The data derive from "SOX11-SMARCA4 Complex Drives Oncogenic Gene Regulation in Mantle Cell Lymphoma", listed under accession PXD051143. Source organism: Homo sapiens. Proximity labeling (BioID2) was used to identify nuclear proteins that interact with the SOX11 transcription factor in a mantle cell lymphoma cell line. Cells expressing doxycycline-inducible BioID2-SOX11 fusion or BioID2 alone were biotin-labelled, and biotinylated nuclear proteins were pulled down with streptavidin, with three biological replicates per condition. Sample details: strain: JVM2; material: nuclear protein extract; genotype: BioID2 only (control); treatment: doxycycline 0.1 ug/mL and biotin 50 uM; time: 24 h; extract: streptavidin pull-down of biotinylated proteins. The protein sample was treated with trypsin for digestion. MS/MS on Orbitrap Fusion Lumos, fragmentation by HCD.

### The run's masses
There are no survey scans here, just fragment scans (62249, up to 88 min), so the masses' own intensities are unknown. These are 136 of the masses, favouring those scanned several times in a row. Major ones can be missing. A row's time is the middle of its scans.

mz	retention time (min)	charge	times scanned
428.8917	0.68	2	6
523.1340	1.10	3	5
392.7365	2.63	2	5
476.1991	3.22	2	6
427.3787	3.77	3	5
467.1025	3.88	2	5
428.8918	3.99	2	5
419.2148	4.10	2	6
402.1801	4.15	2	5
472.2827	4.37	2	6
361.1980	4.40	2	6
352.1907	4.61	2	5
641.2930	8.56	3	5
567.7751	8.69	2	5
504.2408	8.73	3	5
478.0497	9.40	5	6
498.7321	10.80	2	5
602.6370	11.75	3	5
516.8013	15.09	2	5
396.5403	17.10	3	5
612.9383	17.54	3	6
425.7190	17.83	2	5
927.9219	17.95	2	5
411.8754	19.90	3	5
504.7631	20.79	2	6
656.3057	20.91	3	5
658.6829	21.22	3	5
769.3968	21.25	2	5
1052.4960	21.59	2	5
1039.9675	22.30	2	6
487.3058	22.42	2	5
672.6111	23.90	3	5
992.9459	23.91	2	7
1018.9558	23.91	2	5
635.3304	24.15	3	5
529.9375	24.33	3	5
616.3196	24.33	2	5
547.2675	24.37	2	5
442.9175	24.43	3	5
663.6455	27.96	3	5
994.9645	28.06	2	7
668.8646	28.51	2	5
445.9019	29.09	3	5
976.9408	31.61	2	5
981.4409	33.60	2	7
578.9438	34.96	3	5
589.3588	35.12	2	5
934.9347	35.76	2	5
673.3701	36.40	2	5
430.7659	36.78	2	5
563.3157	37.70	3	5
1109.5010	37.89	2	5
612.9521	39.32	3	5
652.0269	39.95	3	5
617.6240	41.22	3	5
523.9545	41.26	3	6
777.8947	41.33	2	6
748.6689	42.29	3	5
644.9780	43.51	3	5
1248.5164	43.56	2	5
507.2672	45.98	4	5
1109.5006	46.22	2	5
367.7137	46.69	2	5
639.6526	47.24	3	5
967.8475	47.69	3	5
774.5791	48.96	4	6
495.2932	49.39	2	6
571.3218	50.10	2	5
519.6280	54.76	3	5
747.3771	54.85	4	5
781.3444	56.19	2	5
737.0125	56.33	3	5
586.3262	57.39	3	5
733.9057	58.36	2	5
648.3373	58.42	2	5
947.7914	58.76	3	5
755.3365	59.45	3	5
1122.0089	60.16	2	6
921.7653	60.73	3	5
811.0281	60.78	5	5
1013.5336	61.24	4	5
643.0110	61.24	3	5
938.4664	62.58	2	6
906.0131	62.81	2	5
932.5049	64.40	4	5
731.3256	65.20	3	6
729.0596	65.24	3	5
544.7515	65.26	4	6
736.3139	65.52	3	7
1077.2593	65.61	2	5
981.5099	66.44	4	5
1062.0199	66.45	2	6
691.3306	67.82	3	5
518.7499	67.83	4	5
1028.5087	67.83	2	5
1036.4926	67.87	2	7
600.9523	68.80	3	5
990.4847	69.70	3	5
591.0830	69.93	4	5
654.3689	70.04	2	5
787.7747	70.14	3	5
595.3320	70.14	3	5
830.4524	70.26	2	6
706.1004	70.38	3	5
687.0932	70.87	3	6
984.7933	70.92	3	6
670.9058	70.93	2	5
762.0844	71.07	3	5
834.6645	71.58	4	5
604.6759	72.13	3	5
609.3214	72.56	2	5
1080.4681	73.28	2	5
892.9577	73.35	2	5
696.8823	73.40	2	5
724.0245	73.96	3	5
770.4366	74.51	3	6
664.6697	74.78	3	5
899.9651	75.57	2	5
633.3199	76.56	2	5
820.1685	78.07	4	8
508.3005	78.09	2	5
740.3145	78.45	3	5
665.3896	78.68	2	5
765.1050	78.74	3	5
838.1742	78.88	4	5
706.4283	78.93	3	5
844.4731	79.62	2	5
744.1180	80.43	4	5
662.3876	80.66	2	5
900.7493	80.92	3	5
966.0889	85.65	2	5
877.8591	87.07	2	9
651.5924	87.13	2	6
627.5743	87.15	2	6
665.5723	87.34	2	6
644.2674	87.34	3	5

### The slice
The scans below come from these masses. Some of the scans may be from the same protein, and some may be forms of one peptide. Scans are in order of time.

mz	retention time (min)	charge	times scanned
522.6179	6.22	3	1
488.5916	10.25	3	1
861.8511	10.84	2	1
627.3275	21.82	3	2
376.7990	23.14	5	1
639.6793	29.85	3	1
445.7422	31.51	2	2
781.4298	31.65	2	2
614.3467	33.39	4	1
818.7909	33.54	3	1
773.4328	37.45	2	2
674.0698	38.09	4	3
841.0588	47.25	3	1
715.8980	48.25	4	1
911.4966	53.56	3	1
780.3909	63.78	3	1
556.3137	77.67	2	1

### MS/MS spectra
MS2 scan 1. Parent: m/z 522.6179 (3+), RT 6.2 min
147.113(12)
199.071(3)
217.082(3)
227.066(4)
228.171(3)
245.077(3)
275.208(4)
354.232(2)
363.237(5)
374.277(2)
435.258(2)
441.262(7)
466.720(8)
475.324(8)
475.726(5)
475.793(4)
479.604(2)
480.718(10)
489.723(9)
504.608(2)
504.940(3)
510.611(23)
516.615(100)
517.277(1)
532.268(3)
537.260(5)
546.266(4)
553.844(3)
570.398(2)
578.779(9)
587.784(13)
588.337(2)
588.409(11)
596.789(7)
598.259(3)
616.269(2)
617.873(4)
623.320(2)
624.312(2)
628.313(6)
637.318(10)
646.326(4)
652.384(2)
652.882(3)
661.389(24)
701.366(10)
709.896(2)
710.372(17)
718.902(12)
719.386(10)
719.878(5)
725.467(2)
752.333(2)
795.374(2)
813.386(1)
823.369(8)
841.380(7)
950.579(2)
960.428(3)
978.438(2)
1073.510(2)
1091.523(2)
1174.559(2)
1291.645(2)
Ranked matches:
#1 EDSQRPGAHLTVKK: 99%
Fragment ions: y1 147.113, a2 217.082, b2-H2O 227.066, internal VK 228.171, b2 245.077, y2 275.208, y6-H2O++ 354.232, y6++ 363.237, y3 374.277, y12+++ 441.262, y4 475.324, y9++ 475.793, y13+++ 479.604, b9-H2O++ 480.718, b9++ 489.723, parent-H2O+++ 516.615, b10-H2O++ 537.260, b10++ 546.266, y10++ 553.844, y5-H2O 570.398, b11-H2O++ 587.784, y5 588.409, b11++ 596.789, b5-H2O 598.259, b5 616.269, y11++ 617.873, b12-H2O++ 637.318, b12++ 646.326, y12-H2O++ 652.384, y12-NH3++ 652.882, y12++ 661.389, b13-H2O++ 701.366, y13-H2O++ 709.896, b13++ 710.372, y13++ 718.902, y6 725.467, b7-H2O 752.333, a8 813.386, b8-H2O 823.369, b8 841.380, y9 950.579, b9-H2O 960.428, b9 978.438, b10-H2O 1073.510, b10 1091.523, b11-H2O 1174.559, b12 1291.645

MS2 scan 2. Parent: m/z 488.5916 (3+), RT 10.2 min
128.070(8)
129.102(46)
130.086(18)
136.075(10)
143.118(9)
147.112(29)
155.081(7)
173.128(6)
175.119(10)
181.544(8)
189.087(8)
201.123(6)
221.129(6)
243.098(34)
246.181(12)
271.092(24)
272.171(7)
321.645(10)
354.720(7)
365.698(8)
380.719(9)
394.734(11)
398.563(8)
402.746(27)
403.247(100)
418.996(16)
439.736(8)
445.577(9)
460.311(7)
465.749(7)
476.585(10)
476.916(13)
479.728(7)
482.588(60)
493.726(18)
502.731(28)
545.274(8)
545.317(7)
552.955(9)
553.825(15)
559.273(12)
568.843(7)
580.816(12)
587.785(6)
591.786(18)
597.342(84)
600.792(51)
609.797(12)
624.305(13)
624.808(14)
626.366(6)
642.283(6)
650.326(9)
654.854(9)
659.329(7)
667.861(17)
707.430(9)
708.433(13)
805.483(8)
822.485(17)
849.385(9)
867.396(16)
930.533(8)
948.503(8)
Ranked matches:
#1 [Delta:H(2)C(2)]-EDSQRPGAHLTVK: 80%
Fragment ions: a1 128.070, y1-H2O 129.102, y1-NH3 130.086, y1 147.112, internal PG 155.081, internal TV-CO 173.128, internal TV 201.123, a2 243.098, y2 246.181, b2 271.092, b5++ 321.645, y11+++ 398.563, y4 460.311, parent-H2O+++ 482.588, b9-H2O++ 493.726, b9++ 502.731, y10-NH3++ 545.317, y10++ 553.825, b10++ 559.273, y11++ 597.342, b11-H2O++ 600.792, b11++ 609.797, b5 642.283, b12-H2O++ 650.326, y12++ 654.854, b12++ 659.329, y8 822.485, b8-H2O 849.385, b8 867.396

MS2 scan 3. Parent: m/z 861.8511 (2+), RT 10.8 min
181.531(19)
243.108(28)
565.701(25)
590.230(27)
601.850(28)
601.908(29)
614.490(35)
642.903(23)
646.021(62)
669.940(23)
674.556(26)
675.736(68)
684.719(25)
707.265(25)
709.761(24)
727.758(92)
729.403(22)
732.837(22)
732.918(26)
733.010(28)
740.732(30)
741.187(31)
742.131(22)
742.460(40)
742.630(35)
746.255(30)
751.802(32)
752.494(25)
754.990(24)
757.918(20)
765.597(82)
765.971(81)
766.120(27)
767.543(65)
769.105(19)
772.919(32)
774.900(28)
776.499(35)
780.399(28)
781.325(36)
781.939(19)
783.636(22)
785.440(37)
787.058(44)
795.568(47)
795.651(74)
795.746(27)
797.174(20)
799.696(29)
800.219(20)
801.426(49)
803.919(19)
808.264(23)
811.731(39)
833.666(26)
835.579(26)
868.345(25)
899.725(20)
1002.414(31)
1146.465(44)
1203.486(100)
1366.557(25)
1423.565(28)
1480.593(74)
Ranked matches:
#1 NQGGYGGSSS[Formyl]SSSYGSGR: 5%
#2 NQGGYGGSS[Formyl]SSSSYGSGR: 5%
#3 NQGGYGGSSSSSS[Formyl]YGSGR: 5%
#4 NQGGYGGSSSS[Formyl]SSYGSGR: 5%
Fragment ions (first sequence): b2 243.108, y10 1002.414, y12 1146.465, y13 1203.486, y14 1366.557, y15 1423.565, y16 1480.593

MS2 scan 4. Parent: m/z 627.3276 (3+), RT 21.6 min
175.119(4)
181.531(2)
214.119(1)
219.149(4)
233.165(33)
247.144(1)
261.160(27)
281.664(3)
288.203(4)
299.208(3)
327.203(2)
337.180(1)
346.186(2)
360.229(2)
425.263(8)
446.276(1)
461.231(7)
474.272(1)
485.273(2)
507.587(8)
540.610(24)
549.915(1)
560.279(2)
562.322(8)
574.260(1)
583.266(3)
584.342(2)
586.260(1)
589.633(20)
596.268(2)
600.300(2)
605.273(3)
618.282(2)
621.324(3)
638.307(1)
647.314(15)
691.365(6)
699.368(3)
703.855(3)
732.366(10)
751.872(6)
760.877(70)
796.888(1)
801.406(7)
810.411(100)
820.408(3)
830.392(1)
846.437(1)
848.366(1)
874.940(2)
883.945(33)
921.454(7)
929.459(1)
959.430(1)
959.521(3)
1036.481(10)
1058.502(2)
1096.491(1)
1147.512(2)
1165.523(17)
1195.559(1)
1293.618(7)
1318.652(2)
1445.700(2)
Ranked matches:
#1 IFVGGIKEDTEEHHLR: 50%
#2 LFVGGIKEDTEEHHLR: 50%
Fragment ions (first sequence): y1 175.119, internal VGG 214.119, internal FV-CO 219.149, a2 233.165, internal FV 247.144, b2 261.160, y4++ 281.664, y2 288.203, internal GIK 299.208, internal VGGI 327.203, y5-H2O++ 337.180, y5++ 346.186, b3 360.229, y3 425.263, a5 446.276, y7++ 461.231, b5 474.272, y13+++ 507.587, y14+++ 540.610, y4 562.322, y9-H2O++ 574.260, y9++ 583.266, y15+++ 589.633, parent-H2O+++ 621.324, y10-H2O++ 638.307, y10++ 647.314, y5 691.365, y11++ 703.855, y12++ 732.366, y13-H2O++ 751.872, y13++ 760.877, b14++ 796.888, y14-H2O++ 801.406, y14++ 810.411, y6 820.408, y15-H2O++ 874.940, y15++ 883.945, y7 921.454, b9 959.521, y8 1036.481, y9-H2O 1147.512, y9 1165.523, y10 1293.618, b12 1318.652

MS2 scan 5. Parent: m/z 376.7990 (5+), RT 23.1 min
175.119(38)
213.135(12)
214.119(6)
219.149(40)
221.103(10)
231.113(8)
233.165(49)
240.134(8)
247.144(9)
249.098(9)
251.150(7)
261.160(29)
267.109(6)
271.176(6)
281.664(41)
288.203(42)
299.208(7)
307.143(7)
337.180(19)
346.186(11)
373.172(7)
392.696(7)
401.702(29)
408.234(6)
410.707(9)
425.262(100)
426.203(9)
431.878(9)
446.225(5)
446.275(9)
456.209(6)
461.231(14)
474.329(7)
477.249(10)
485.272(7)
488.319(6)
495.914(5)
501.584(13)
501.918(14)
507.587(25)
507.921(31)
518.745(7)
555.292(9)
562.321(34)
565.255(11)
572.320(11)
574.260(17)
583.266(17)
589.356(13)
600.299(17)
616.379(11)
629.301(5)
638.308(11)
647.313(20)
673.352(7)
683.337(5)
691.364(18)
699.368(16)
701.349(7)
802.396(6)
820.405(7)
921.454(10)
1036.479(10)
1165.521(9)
Ranked matches:
#1 IFVGGIKEDTEEHHLR: 50%
#2 LFVGGIKEDTEEHHLR: 50%
Fragment ions (first sequence): y1 175.119, y3++ 213.135, internal VGG 214.119, internal FV-CO 219.149, a2 233.165, internal FV 247.144, internal EH-H2O 249.098, internal HL 251.150, b2 261.160, internal EH 267.109, y2-NH3 271.176, y4++ 281.664, y2 288.203, internal GIK 299.208, y5-H2O++ 337.180, y5++ 346.186, internal KED 373.172, y6-H2O++ 401.702, y3-NH3 408.234, y6++ 410.707, y3 425.262, y10+++ 431.878, y7++ 461.231, y13+++ 507.587, y13+++ M+1 507.921, y8++ 518.745, y4 562.321, y9-H2O++ 574.260, y9++ 583.266, y10-H2O++ 638.308, y10++ 647.313, y5-H2O 673.352, y5 691.364, y6-H2O 802.396, y6 820.405, y7 921.454, y8 1036.479, y9 1165.521

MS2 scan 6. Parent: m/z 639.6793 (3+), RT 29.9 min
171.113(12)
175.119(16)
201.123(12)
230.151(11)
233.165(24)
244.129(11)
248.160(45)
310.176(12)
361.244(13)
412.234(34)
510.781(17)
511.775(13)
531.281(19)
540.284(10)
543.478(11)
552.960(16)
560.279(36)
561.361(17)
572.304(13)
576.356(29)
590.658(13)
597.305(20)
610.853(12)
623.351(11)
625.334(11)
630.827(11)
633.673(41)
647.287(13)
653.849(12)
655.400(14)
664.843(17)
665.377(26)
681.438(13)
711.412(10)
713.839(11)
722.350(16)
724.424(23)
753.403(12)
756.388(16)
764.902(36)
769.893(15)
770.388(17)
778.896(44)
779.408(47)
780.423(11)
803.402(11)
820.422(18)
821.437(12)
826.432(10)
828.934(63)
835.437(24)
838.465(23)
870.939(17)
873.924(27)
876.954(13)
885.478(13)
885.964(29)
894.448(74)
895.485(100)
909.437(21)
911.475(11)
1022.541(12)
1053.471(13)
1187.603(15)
Ranked matches: unassigned

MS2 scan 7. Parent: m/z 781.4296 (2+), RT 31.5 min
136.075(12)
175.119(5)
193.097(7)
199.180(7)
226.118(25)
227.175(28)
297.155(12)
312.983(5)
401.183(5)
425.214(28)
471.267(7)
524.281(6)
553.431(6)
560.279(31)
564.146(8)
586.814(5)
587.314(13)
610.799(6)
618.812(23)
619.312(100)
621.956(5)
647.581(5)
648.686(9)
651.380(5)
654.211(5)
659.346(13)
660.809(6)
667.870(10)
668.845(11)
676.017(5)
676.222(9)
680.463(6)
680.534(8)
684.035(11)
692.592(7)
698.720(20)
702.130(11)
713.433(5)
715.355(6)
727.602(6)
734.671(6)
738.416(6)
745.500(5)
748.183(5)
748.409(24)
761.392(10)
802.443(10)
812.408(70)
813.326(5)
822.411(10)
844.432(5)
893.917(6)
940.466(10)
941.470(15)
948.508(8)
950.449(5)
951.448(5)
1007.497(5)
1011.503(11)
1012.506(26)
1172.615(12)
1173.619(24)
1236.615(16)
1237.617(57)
Ranked matches:
#1 LLVPQAQPPM[Oxidation]PAQR: 99%
Fragment ions: y1 175.119, a2 199.180, b2 227.175, internal PQA 297.155, internal PQAQ 425.214, y4 471.267, y11-CH4SO++ 586.814, y11++ 618.812, y6 715.355, y7-CH4SO 748.409, y7 812.408, y8 940.466, y9 1011.503, y11-CH4SO 1172.615, y11 1236.615

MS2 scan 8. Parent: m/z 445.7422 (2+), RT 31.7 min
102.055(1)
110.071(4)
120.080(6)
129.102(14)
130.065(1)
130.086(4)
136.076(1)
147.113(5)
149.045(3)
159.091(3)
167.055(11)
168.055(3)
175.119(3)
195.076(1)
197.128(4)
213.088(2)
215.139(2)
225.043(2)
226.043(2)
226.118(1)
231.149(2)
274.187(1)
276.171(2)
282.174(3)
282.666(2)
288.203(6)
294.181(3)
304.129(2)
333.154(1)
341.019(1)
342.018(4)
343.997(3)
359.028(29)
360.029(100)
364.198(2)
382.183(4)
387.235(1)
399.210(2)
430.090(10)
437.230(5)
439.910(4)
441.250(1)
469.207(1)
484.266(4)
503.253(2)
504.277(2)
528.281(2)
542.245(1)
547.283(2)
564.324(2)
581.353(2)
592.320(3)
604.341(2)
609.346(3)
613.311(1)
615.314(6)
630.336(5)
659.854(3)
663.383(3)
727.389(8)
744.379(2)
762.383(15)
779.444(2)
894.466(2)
Ranked matches:
#1 KFSSFFK: 90%
Fragment ions: immonium F 120.080, y1-H2O 129.102, y1-NH3 130.086, y1 147.113, b2 276.171, y2 294.181, parent-NH3++ 437.230, y3 441.250, y4 528.281, y5 615.314, b6 744.379, y6 762.383

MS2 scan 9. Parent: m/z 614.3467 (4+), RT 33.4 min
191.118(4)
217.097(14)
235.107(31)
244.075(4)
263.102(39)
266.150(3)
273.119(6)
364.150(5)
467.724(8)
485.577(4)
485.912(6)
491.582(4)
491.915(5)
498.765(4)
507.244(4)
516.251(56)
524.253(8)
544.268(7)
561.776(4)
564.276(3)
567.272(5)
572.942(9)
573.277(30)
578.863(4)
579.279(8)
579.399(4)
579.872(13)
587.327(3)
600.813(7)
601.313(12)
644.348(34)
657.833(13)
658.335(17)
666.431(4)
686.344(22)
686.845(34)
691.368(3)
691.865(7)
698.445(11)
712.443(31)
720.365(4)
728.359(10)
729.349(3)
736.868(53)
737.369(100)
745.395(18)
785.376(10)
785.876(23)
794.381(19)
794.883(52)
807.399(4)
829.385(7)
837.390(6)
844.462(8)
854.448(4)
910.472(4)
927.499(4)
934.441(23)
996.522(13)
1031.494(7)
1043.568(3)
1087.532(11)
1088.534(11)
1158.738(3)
Ranked matches:
#1 RIPVLSPKPVAPPAPPSSSQLC[Carbamidomethyl]R: 90%
Fragment ions: y8++ 467.724, y9-H2O++ 507.244, y9++ 516.251, b5 579.399, b11++ 579.872, b6 666.431, b14++ 712.443, y7 837.390, y8 934.441, y9 1031.494, b11 1158.738

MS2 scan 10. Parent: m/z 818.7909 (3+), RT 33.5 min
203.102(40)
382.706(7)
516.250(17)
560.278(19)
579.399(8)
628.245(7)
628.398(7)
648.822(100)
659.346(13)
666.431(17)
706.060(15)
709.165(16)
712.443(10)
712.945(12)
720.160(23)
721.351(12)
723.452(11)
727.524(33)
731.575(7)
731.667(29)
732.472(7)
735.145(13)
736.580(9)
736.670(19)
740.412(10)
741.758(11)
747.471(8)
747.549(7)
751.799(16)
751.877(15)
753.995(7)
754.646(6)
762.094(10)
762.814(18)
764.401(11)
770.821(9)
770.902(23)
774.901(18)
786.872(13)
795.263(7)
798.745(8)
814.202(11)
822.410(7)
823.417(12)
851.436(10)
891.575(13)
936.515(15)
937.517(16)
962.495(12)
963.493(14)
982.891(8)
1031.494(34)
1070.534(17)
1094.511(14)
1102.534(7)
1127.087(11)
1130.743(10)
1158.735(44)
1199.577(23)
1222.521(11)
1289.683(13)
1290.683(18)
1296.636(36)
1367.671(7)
The same neutral mass as scan 9, at another charge and at about the same time. Recurring here: that scan's b5, b6, b11, b14++, y9 and y9++.
Ranked matches:
#1 RIPVLSPKPVAPPAPPSSSQLC[Carbamidomethyl]R: 90%
Fragment ions: y9++ 516.250, b5 579.399, b12++ 628.398, y12++ 648.822, b6 666.431, b14++ 712.443, b14++ M+1 712.945, b8 891.575, y9 1031.494, y10 1102.534, a11 1130.743, b11 1158.735, y11 1199.577, y12 1296.636, y13 1367.671

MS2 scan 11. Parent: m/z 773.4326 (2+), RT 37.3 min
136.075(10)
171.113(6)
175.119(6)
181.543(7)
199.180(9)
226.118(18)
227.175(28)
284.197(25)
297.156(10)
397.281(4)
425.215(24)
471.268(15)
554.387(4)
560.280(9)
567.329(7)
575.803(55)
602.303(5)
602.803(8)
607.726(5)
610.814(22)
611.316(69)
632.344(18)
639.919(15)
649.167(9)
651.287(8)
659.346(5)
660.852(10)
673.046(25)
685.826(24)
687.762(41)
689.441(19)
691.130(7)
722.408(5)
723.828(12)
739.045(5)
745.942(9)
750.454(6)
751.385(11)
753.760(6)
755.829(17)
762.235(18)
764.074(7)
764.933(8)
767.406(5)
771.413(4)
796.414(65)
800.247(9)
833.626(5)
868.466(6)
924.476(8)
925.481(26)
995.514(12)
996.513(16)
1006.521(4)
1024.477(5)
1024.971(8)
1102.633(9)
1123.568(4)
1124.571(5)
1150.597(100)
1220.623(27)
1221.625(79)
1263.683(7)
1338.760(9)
Relative to scan 7, the neutral mass is about 15.99 Da lighter. Recurring here: scan 7's b2, y1 and y4. Shifted by that mass, divided by the ion's charge: that scan's y7 to 796.414, y8 to 924.476, y9 to 995.514, y11 to 1220.623, y11++ to 610.814.
Ranked matches:
#1 LLVPQAQPPMPAQR: 99%
Fragment ions: y1 175.119, a2 199.180, b2 227.175, internal PQA 297.156, internal PQAQ 425.215, y4 471.268, y5 602.303, y11++ 610.814, b7 750.454, y7 796.414, y8 924.476, y9 995.514, y10 1123.568, y10 M+1 1124.571, y11 1220.623

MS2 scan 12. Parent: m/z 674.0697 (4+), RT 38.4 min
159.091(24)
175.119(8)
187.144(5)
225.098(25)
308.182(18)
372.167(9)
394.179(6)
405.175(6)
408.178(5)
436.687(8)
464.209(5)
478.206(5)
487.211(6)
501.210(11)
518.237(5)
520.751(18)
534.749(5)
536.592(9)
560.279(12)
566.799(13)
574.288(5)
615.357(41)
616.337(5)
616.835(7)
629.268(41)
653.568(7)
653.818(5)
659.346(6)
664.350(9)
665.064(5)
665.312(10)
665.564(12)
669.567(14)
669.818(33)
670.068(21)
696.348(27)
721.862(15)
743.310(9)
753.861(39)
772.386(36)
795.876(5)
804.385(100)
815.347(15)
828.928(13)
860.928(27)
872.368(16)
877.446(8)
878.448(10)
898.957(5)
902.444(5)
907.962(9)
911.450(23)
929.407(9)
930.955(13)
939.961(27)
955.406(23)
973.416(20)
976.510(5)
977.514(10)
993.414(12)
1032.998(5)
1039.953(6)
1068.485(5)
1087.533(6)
Ranked matches:
#1 SHFEQWGTLTDC[Carbamidomethyl]VVM[Oxidation]RDPNTKR: 99%
Fragment ions: immonium W 159.091, y1 175.119, b2 225.098, y5++ 308.182, b3 372.167, internal FEQ 405.175, b6++ 408.178, b7++ 436.687, b8-H2O++ 478.206, b8++ 487.211, b4 501.210, internal VM[Oxidation]RD 518.237, b9-H2O++ 534.749, y13+++ 536.592, y9++ 566.799, y14+++ 574.288, y5 615.357, y10++ 616.337, y10++ M+1 616.835, b5 629.268, y11-CH4SO++ 664.350, parent-H2O++++ 669.567, parent-NH3++++ 669.818, parent-NH3++++ M+1 670.068, y11++ 696.348, y12-CH4SO++ 721.862, y12++ 753.861, y13-CH4SO++ 772.386, y13-NH3++ 795.876, y13++ 804.385, b6 815.347, y14-CH4SO++ 828.928, y14++ 860.928, b7 872.368, y15-H2O++ 902.444, y16-CH4SO++ 907.962, y15++ 911.450, y16-H2O++ 930.955, y16++ 939.961, b8-H2O 955.406, b8 973.416, y17++ 1032.998, b17++ 1039.953, b9-H2O 1068.485

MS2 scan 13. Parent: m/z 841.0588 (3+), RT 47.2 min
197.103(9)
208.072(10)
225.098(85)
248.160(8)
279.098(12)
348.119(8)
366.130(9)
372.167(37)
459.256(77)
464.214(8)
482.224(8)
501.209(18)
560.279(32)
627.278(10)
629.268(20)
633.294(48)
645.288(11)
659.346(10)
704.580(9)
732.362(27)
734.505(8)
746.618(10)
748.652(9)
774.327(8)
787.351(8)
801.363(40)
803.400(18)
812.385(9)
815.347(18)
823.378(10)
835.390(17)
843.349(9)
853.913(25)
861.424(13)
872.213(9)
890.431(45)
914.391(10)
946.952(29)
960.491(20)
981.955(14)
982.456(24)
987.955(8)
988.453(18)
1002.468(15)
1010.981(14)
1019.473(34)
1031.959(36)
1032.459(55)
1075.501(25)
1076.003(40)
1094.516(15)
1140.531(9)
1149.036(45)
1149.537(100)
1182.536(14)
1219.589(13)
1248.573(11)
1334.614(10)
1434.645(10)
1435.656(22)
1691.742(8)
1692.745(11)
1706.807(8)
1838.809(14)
Compared with scan 12, this peptide measures about 172.10 Da lighter. Shared peaks include that scan's b2, b3, b4, b5 and b6. Moved by the same mass, divided by the ion's charge: scan 12's y16++ to 853.913 (y15++ here), y17++ to 946.952 (y16++ here).
Ranked matches:
#1 SHFEQWGTLTDC[Carbamidomethyl]VVMRDPNTK: 99%
Fragment ions: a2 197.103, b2 225.098, y2 248.160, b3 372.167, y4 459.256, b4 501.209, b5 629.268, a6 787.351, b6 815.347, y15++ 853.913, y7 861.424, y16++ 946.952, y8 960.491, y17-NH3++ 1002.468, y17++ 1010.981, b17++ 1031.959, b17++ M+1 1032.459, y18++ 1075.501, y18++ M+1 1076.003, y19-NH3++ 1140.531, y19++ 1149.036, y19++ M+1 1149.537, y10 1219.589, y11 1334.614, y12 1435.656, y15 1706.807

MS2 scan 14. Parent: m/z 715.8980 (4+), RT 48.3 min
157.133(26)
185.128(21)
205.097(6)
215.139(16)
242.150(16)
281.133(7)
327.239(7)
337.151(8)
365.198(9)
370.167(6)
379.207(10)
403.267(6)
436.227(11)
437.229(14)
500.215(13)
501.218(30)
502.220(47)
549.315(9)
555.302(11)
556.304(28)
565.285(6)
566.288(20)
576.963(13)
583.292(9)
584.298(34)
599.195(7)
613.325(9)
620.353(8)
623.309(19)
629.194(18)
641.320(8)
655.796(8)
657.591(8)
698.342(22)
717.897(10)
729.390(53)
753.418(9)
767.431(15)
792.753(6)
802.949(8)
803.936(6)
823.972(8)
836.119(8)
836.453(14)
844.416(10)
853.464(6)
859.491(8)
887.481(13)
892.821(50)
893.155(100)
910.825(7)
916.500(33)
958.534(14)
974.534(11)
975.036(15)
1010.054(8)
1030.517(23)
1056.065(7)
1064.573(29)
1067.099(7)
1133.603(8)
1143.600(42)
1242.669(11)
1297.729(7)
Ranked matches:
#1 LAGLLQHPDPIVINHVISVDPNDQKK: 99%
Fragment ions: a2 157.133, b2 185.128, b3 242.150, y6++ 365.198, internal LQH 379.207, y3 403.267, y11-NH3++ 613.325, y6 729.390, y14++ 803.936, y22+++ 836.119, y22+++ M+1 836.453, y7 844.416, y15++ 853.464, b16++ 859.491, y24+++ 892.821, y24+++ M+1 893.155, y25+++ 916.500, y17++ 958.534, y9 1030.517, y19-NH3++ 1056.065, y19++ 1064.573, y10 1143.600, y11 1242.669

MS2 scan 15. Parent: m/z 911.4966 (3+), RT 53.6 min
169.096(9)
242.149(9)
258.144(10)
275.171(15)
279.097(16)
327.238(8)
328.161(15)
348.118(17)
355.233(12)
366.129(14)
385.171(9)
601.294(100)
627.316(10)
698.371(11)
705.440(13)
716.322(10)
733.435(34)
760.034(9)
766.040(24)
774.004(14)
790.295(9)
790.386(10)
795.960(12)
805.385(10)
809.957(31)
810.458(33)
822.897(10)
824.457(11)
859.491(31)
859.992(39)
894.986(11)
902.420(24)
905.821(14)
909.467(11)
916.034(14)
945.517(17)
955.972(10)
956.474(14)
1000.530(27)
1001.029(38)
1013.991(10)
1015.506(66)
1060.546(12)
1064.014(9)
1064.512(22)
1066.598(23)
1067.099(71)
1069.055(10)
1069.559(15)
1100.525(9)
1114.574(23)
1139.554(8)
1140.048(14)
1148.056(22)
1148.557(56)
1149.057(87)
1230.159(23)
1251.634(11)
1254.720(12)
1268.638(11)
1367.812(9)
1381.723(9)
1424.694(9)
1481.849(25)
Relative to scan 14, the neutral mass is about 128.09 Da lighter. Shared peaks include scan 14's b3 and b16++. Moved by the same mass: that scan's y3 to 275.171 (y2 here), y6 to 601.294 (y5 here), y7 to 716.322 (y6 here), y9 to 902.420 (y8 here), y10 to 1015.506 (y9 here).
Ranked matches:
#1 LAGLLQHPDPIVINHVISVDPNDQK: 99%
Fragment ions: b3 242.149, y2-NH3 258.144, y2 275.171, a4 327.238, b4 355.233, y5 601.294, a7 705.440, y6 716.322, b7 733.435, b15++ 809.957, b15++ M+1 810.458, b16++ 859.491, b16++ M+1 859.992, y8 902.420, parent-NH3+++ 905.821, b17++ 916.034, b9 945.517, y18++ 1000.530, y18++ M+1 1001.029, y9 1015.506, y19-NH3++ 1060.546, b20++ 1066.598, y19++ 1069.055, y19++ M+1 1069.559, y10 1114.574, y11 1251.634, b12 1254.720, b13 1367.812, b14 1481.849

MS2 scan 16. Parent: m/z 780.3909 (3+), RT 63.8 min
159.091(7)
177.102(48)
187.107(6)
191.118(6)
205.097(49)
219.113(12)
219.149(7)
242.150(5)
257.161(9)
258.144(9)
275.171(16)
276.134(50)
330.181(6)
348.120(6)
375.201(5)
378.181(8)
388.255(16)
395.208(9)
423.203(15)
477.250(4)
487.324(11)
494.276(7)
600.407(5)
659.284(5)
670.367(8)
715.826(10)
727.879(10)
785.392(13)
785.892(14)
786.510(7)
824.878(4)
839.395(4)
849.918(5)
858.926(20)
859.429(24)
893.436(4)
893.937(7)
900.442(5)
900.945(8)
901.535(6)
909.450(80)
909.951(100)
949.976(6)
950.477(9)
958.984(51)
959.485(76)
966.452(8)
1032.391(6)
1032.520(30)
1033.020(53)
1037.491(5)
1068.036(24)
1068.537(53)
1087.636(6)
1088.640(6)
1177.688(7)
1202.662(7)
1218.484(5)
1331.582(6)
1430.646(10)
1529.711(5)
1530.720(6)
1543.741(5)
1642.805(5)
Ranked matches:
#1 GFAFVTFDDHDSVDK[Carboxymethyl]IVIQK: 75%
Fragment ions: a2 177.102, internal SV 187.107, internal FA-CO 191.118, b2 205.097, internal FA 219.113, internal IQ 242.150, y2-H2O 257.161, y2-NH3 258.144, y2 275.171, b3 276.134, y3 388.255, a4 395.208, b4 423.203, y4 487.324, y5 600.407, y11++ 670.367, y12++ 727.879, y13++ 785.392, y13++ M+1 785.892, y6 786.510, y14-H2O++ 849.918, y14++ 858.926, y14++ M+1 859.429, y15-H2O++ 900.442, y15-NH3++ 900.945, y7 901.535, y15++ 909.450, y15++ M+1 909.951, y16-H2O++ 949.976, y16-NH3++ 950.477, y16++ 958.984, y16++ M+1 959.485, y17++ 1032.520, y17++ M+1 1033.020, y18++ 1068.036, y18++ M+1 1068.537, y9 1087.636, y9 M+1 1088.640, y10 1202.662

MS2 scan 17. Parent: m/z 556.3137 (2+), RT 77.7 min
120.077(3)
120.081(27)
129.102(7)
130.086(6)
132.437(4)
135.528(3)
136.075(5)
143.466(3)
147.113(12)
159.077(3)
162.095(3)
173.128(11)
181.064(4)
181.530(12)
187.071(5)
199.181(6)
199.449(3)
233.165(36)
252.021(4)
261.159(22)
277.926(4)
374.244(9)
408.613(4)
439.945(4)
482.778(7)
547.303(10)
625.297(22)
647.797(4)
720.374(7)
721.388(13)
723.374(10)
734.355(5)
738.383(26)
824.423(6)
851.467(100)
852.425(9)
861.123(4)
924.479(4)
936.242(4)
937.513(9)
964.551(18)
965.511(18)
Ranked matches:
#1 FLILPDMLK and a sodium ion in place of a proton (+21.982 Da), position not fixed by the fragments: 90%
Fragment ions: immonium F 120.081, y1-H2O 129.102, y1-NH3 130.086, y1 147.113, a2 233.165, b2 261.159, b3 374.244, y8++ 482.778, parent-H2O++ 547.303, y5 625.297, y6-H2O 720.374, b6 721.388, y6 738.383, y7 851.467, b7 852.425, a8 937.513, y8 964.551, b8 965.511

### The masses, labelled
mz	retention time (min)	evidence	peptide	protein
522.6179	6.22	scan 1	EDSQRPGAHLTVKK	HNRNPA1 (or a close relative)
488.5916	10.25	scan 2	[Delta:H(2)C(2)]-EDSQRPGAHLTVK (uncertain)	HNRNPA1 (or a close relative), if the peptide is right
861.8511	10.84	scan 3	NQGGYGGSSS[Formyl]SSSYGSGR (only a guess)	HNRNPA1 (or a close relative), if the peptide is right
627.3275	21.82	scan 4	IFVGGIKEDTEEHHLR (I or L uncertain)	HNRNPA1 (or a close relative)
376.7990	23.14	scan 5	IFVGGIKEDTEEHHLR (I or L uncertain)	HNRNPA1 (or a close relative)
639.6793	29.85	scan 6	unassigned	-
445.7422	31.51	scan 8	KFSSFFK	SMARCD2 (or a close relative)
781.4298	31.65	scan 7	LLVPQAQPPM[Oxidation]PAQR	SMARCD2
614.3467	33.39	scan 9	RIPVLSPKPVAPPAPPSSSQLC[Carbamidomethyl]R	a variant or close relative of ZC3H14
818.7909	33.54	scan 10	RIPVLSPKPVAPPAPPSSSQLC[Carbamidomethyl]R	a variant or close relative of ZC3H14
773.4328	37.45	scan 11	LLVPQAQPPMPAQR	SMARCD2
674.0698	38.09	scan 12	SHFEQWGTLTDC[Carbamidomethyl]VVM[Oxidation]RDPNTKR	HNRNPA1 (or a close relative)
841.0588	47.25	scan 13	SHFEQWGTLTDC[Carbamidomethyl]VVMRDPNTK	HNRNPA1 (or a close relative)
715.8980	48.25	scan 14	LAGLLQHPDPIVINHVISVDPNDQKK	SMARCD2
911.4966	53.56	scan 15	LAGLLQHPDPIVINHVISVDPNDQK	SMARCD2
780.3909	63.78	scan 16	GFAFVTFDDHDSVDK[Carboxymethyl]IVIQK (uncertain)	HNRNPA1 (or a close relative), if the peptide is right
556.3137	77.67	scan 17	FLILPDMLK and a sodium ion in place of a proton (+21.982 Da), position not fixed by the fragments	SNRPD3

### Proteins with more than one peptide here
- Scans 1, 4, 5, 12 and 13: 4 peptides of Heterogeneous nuclear ribonucleoprotein A1 (HNRNPA1, P09651). These scans cover residues 32-53 and 93-122 of its 372 residues. Each could also come from a close relative. Scans 2, 3 and 16 may belong here too.
- Scans 7, 8, 11, 14 and 15: 4 peptides of SWI/SNF-related matrix-associated actin-dependent regulator of chromatin subfamily D member 2 (SMARCD2, Q92925). These scans cover residues 119-132, 248-254 and 377-402 of its 531 residues. 1 of the peptides could also come from a close relative.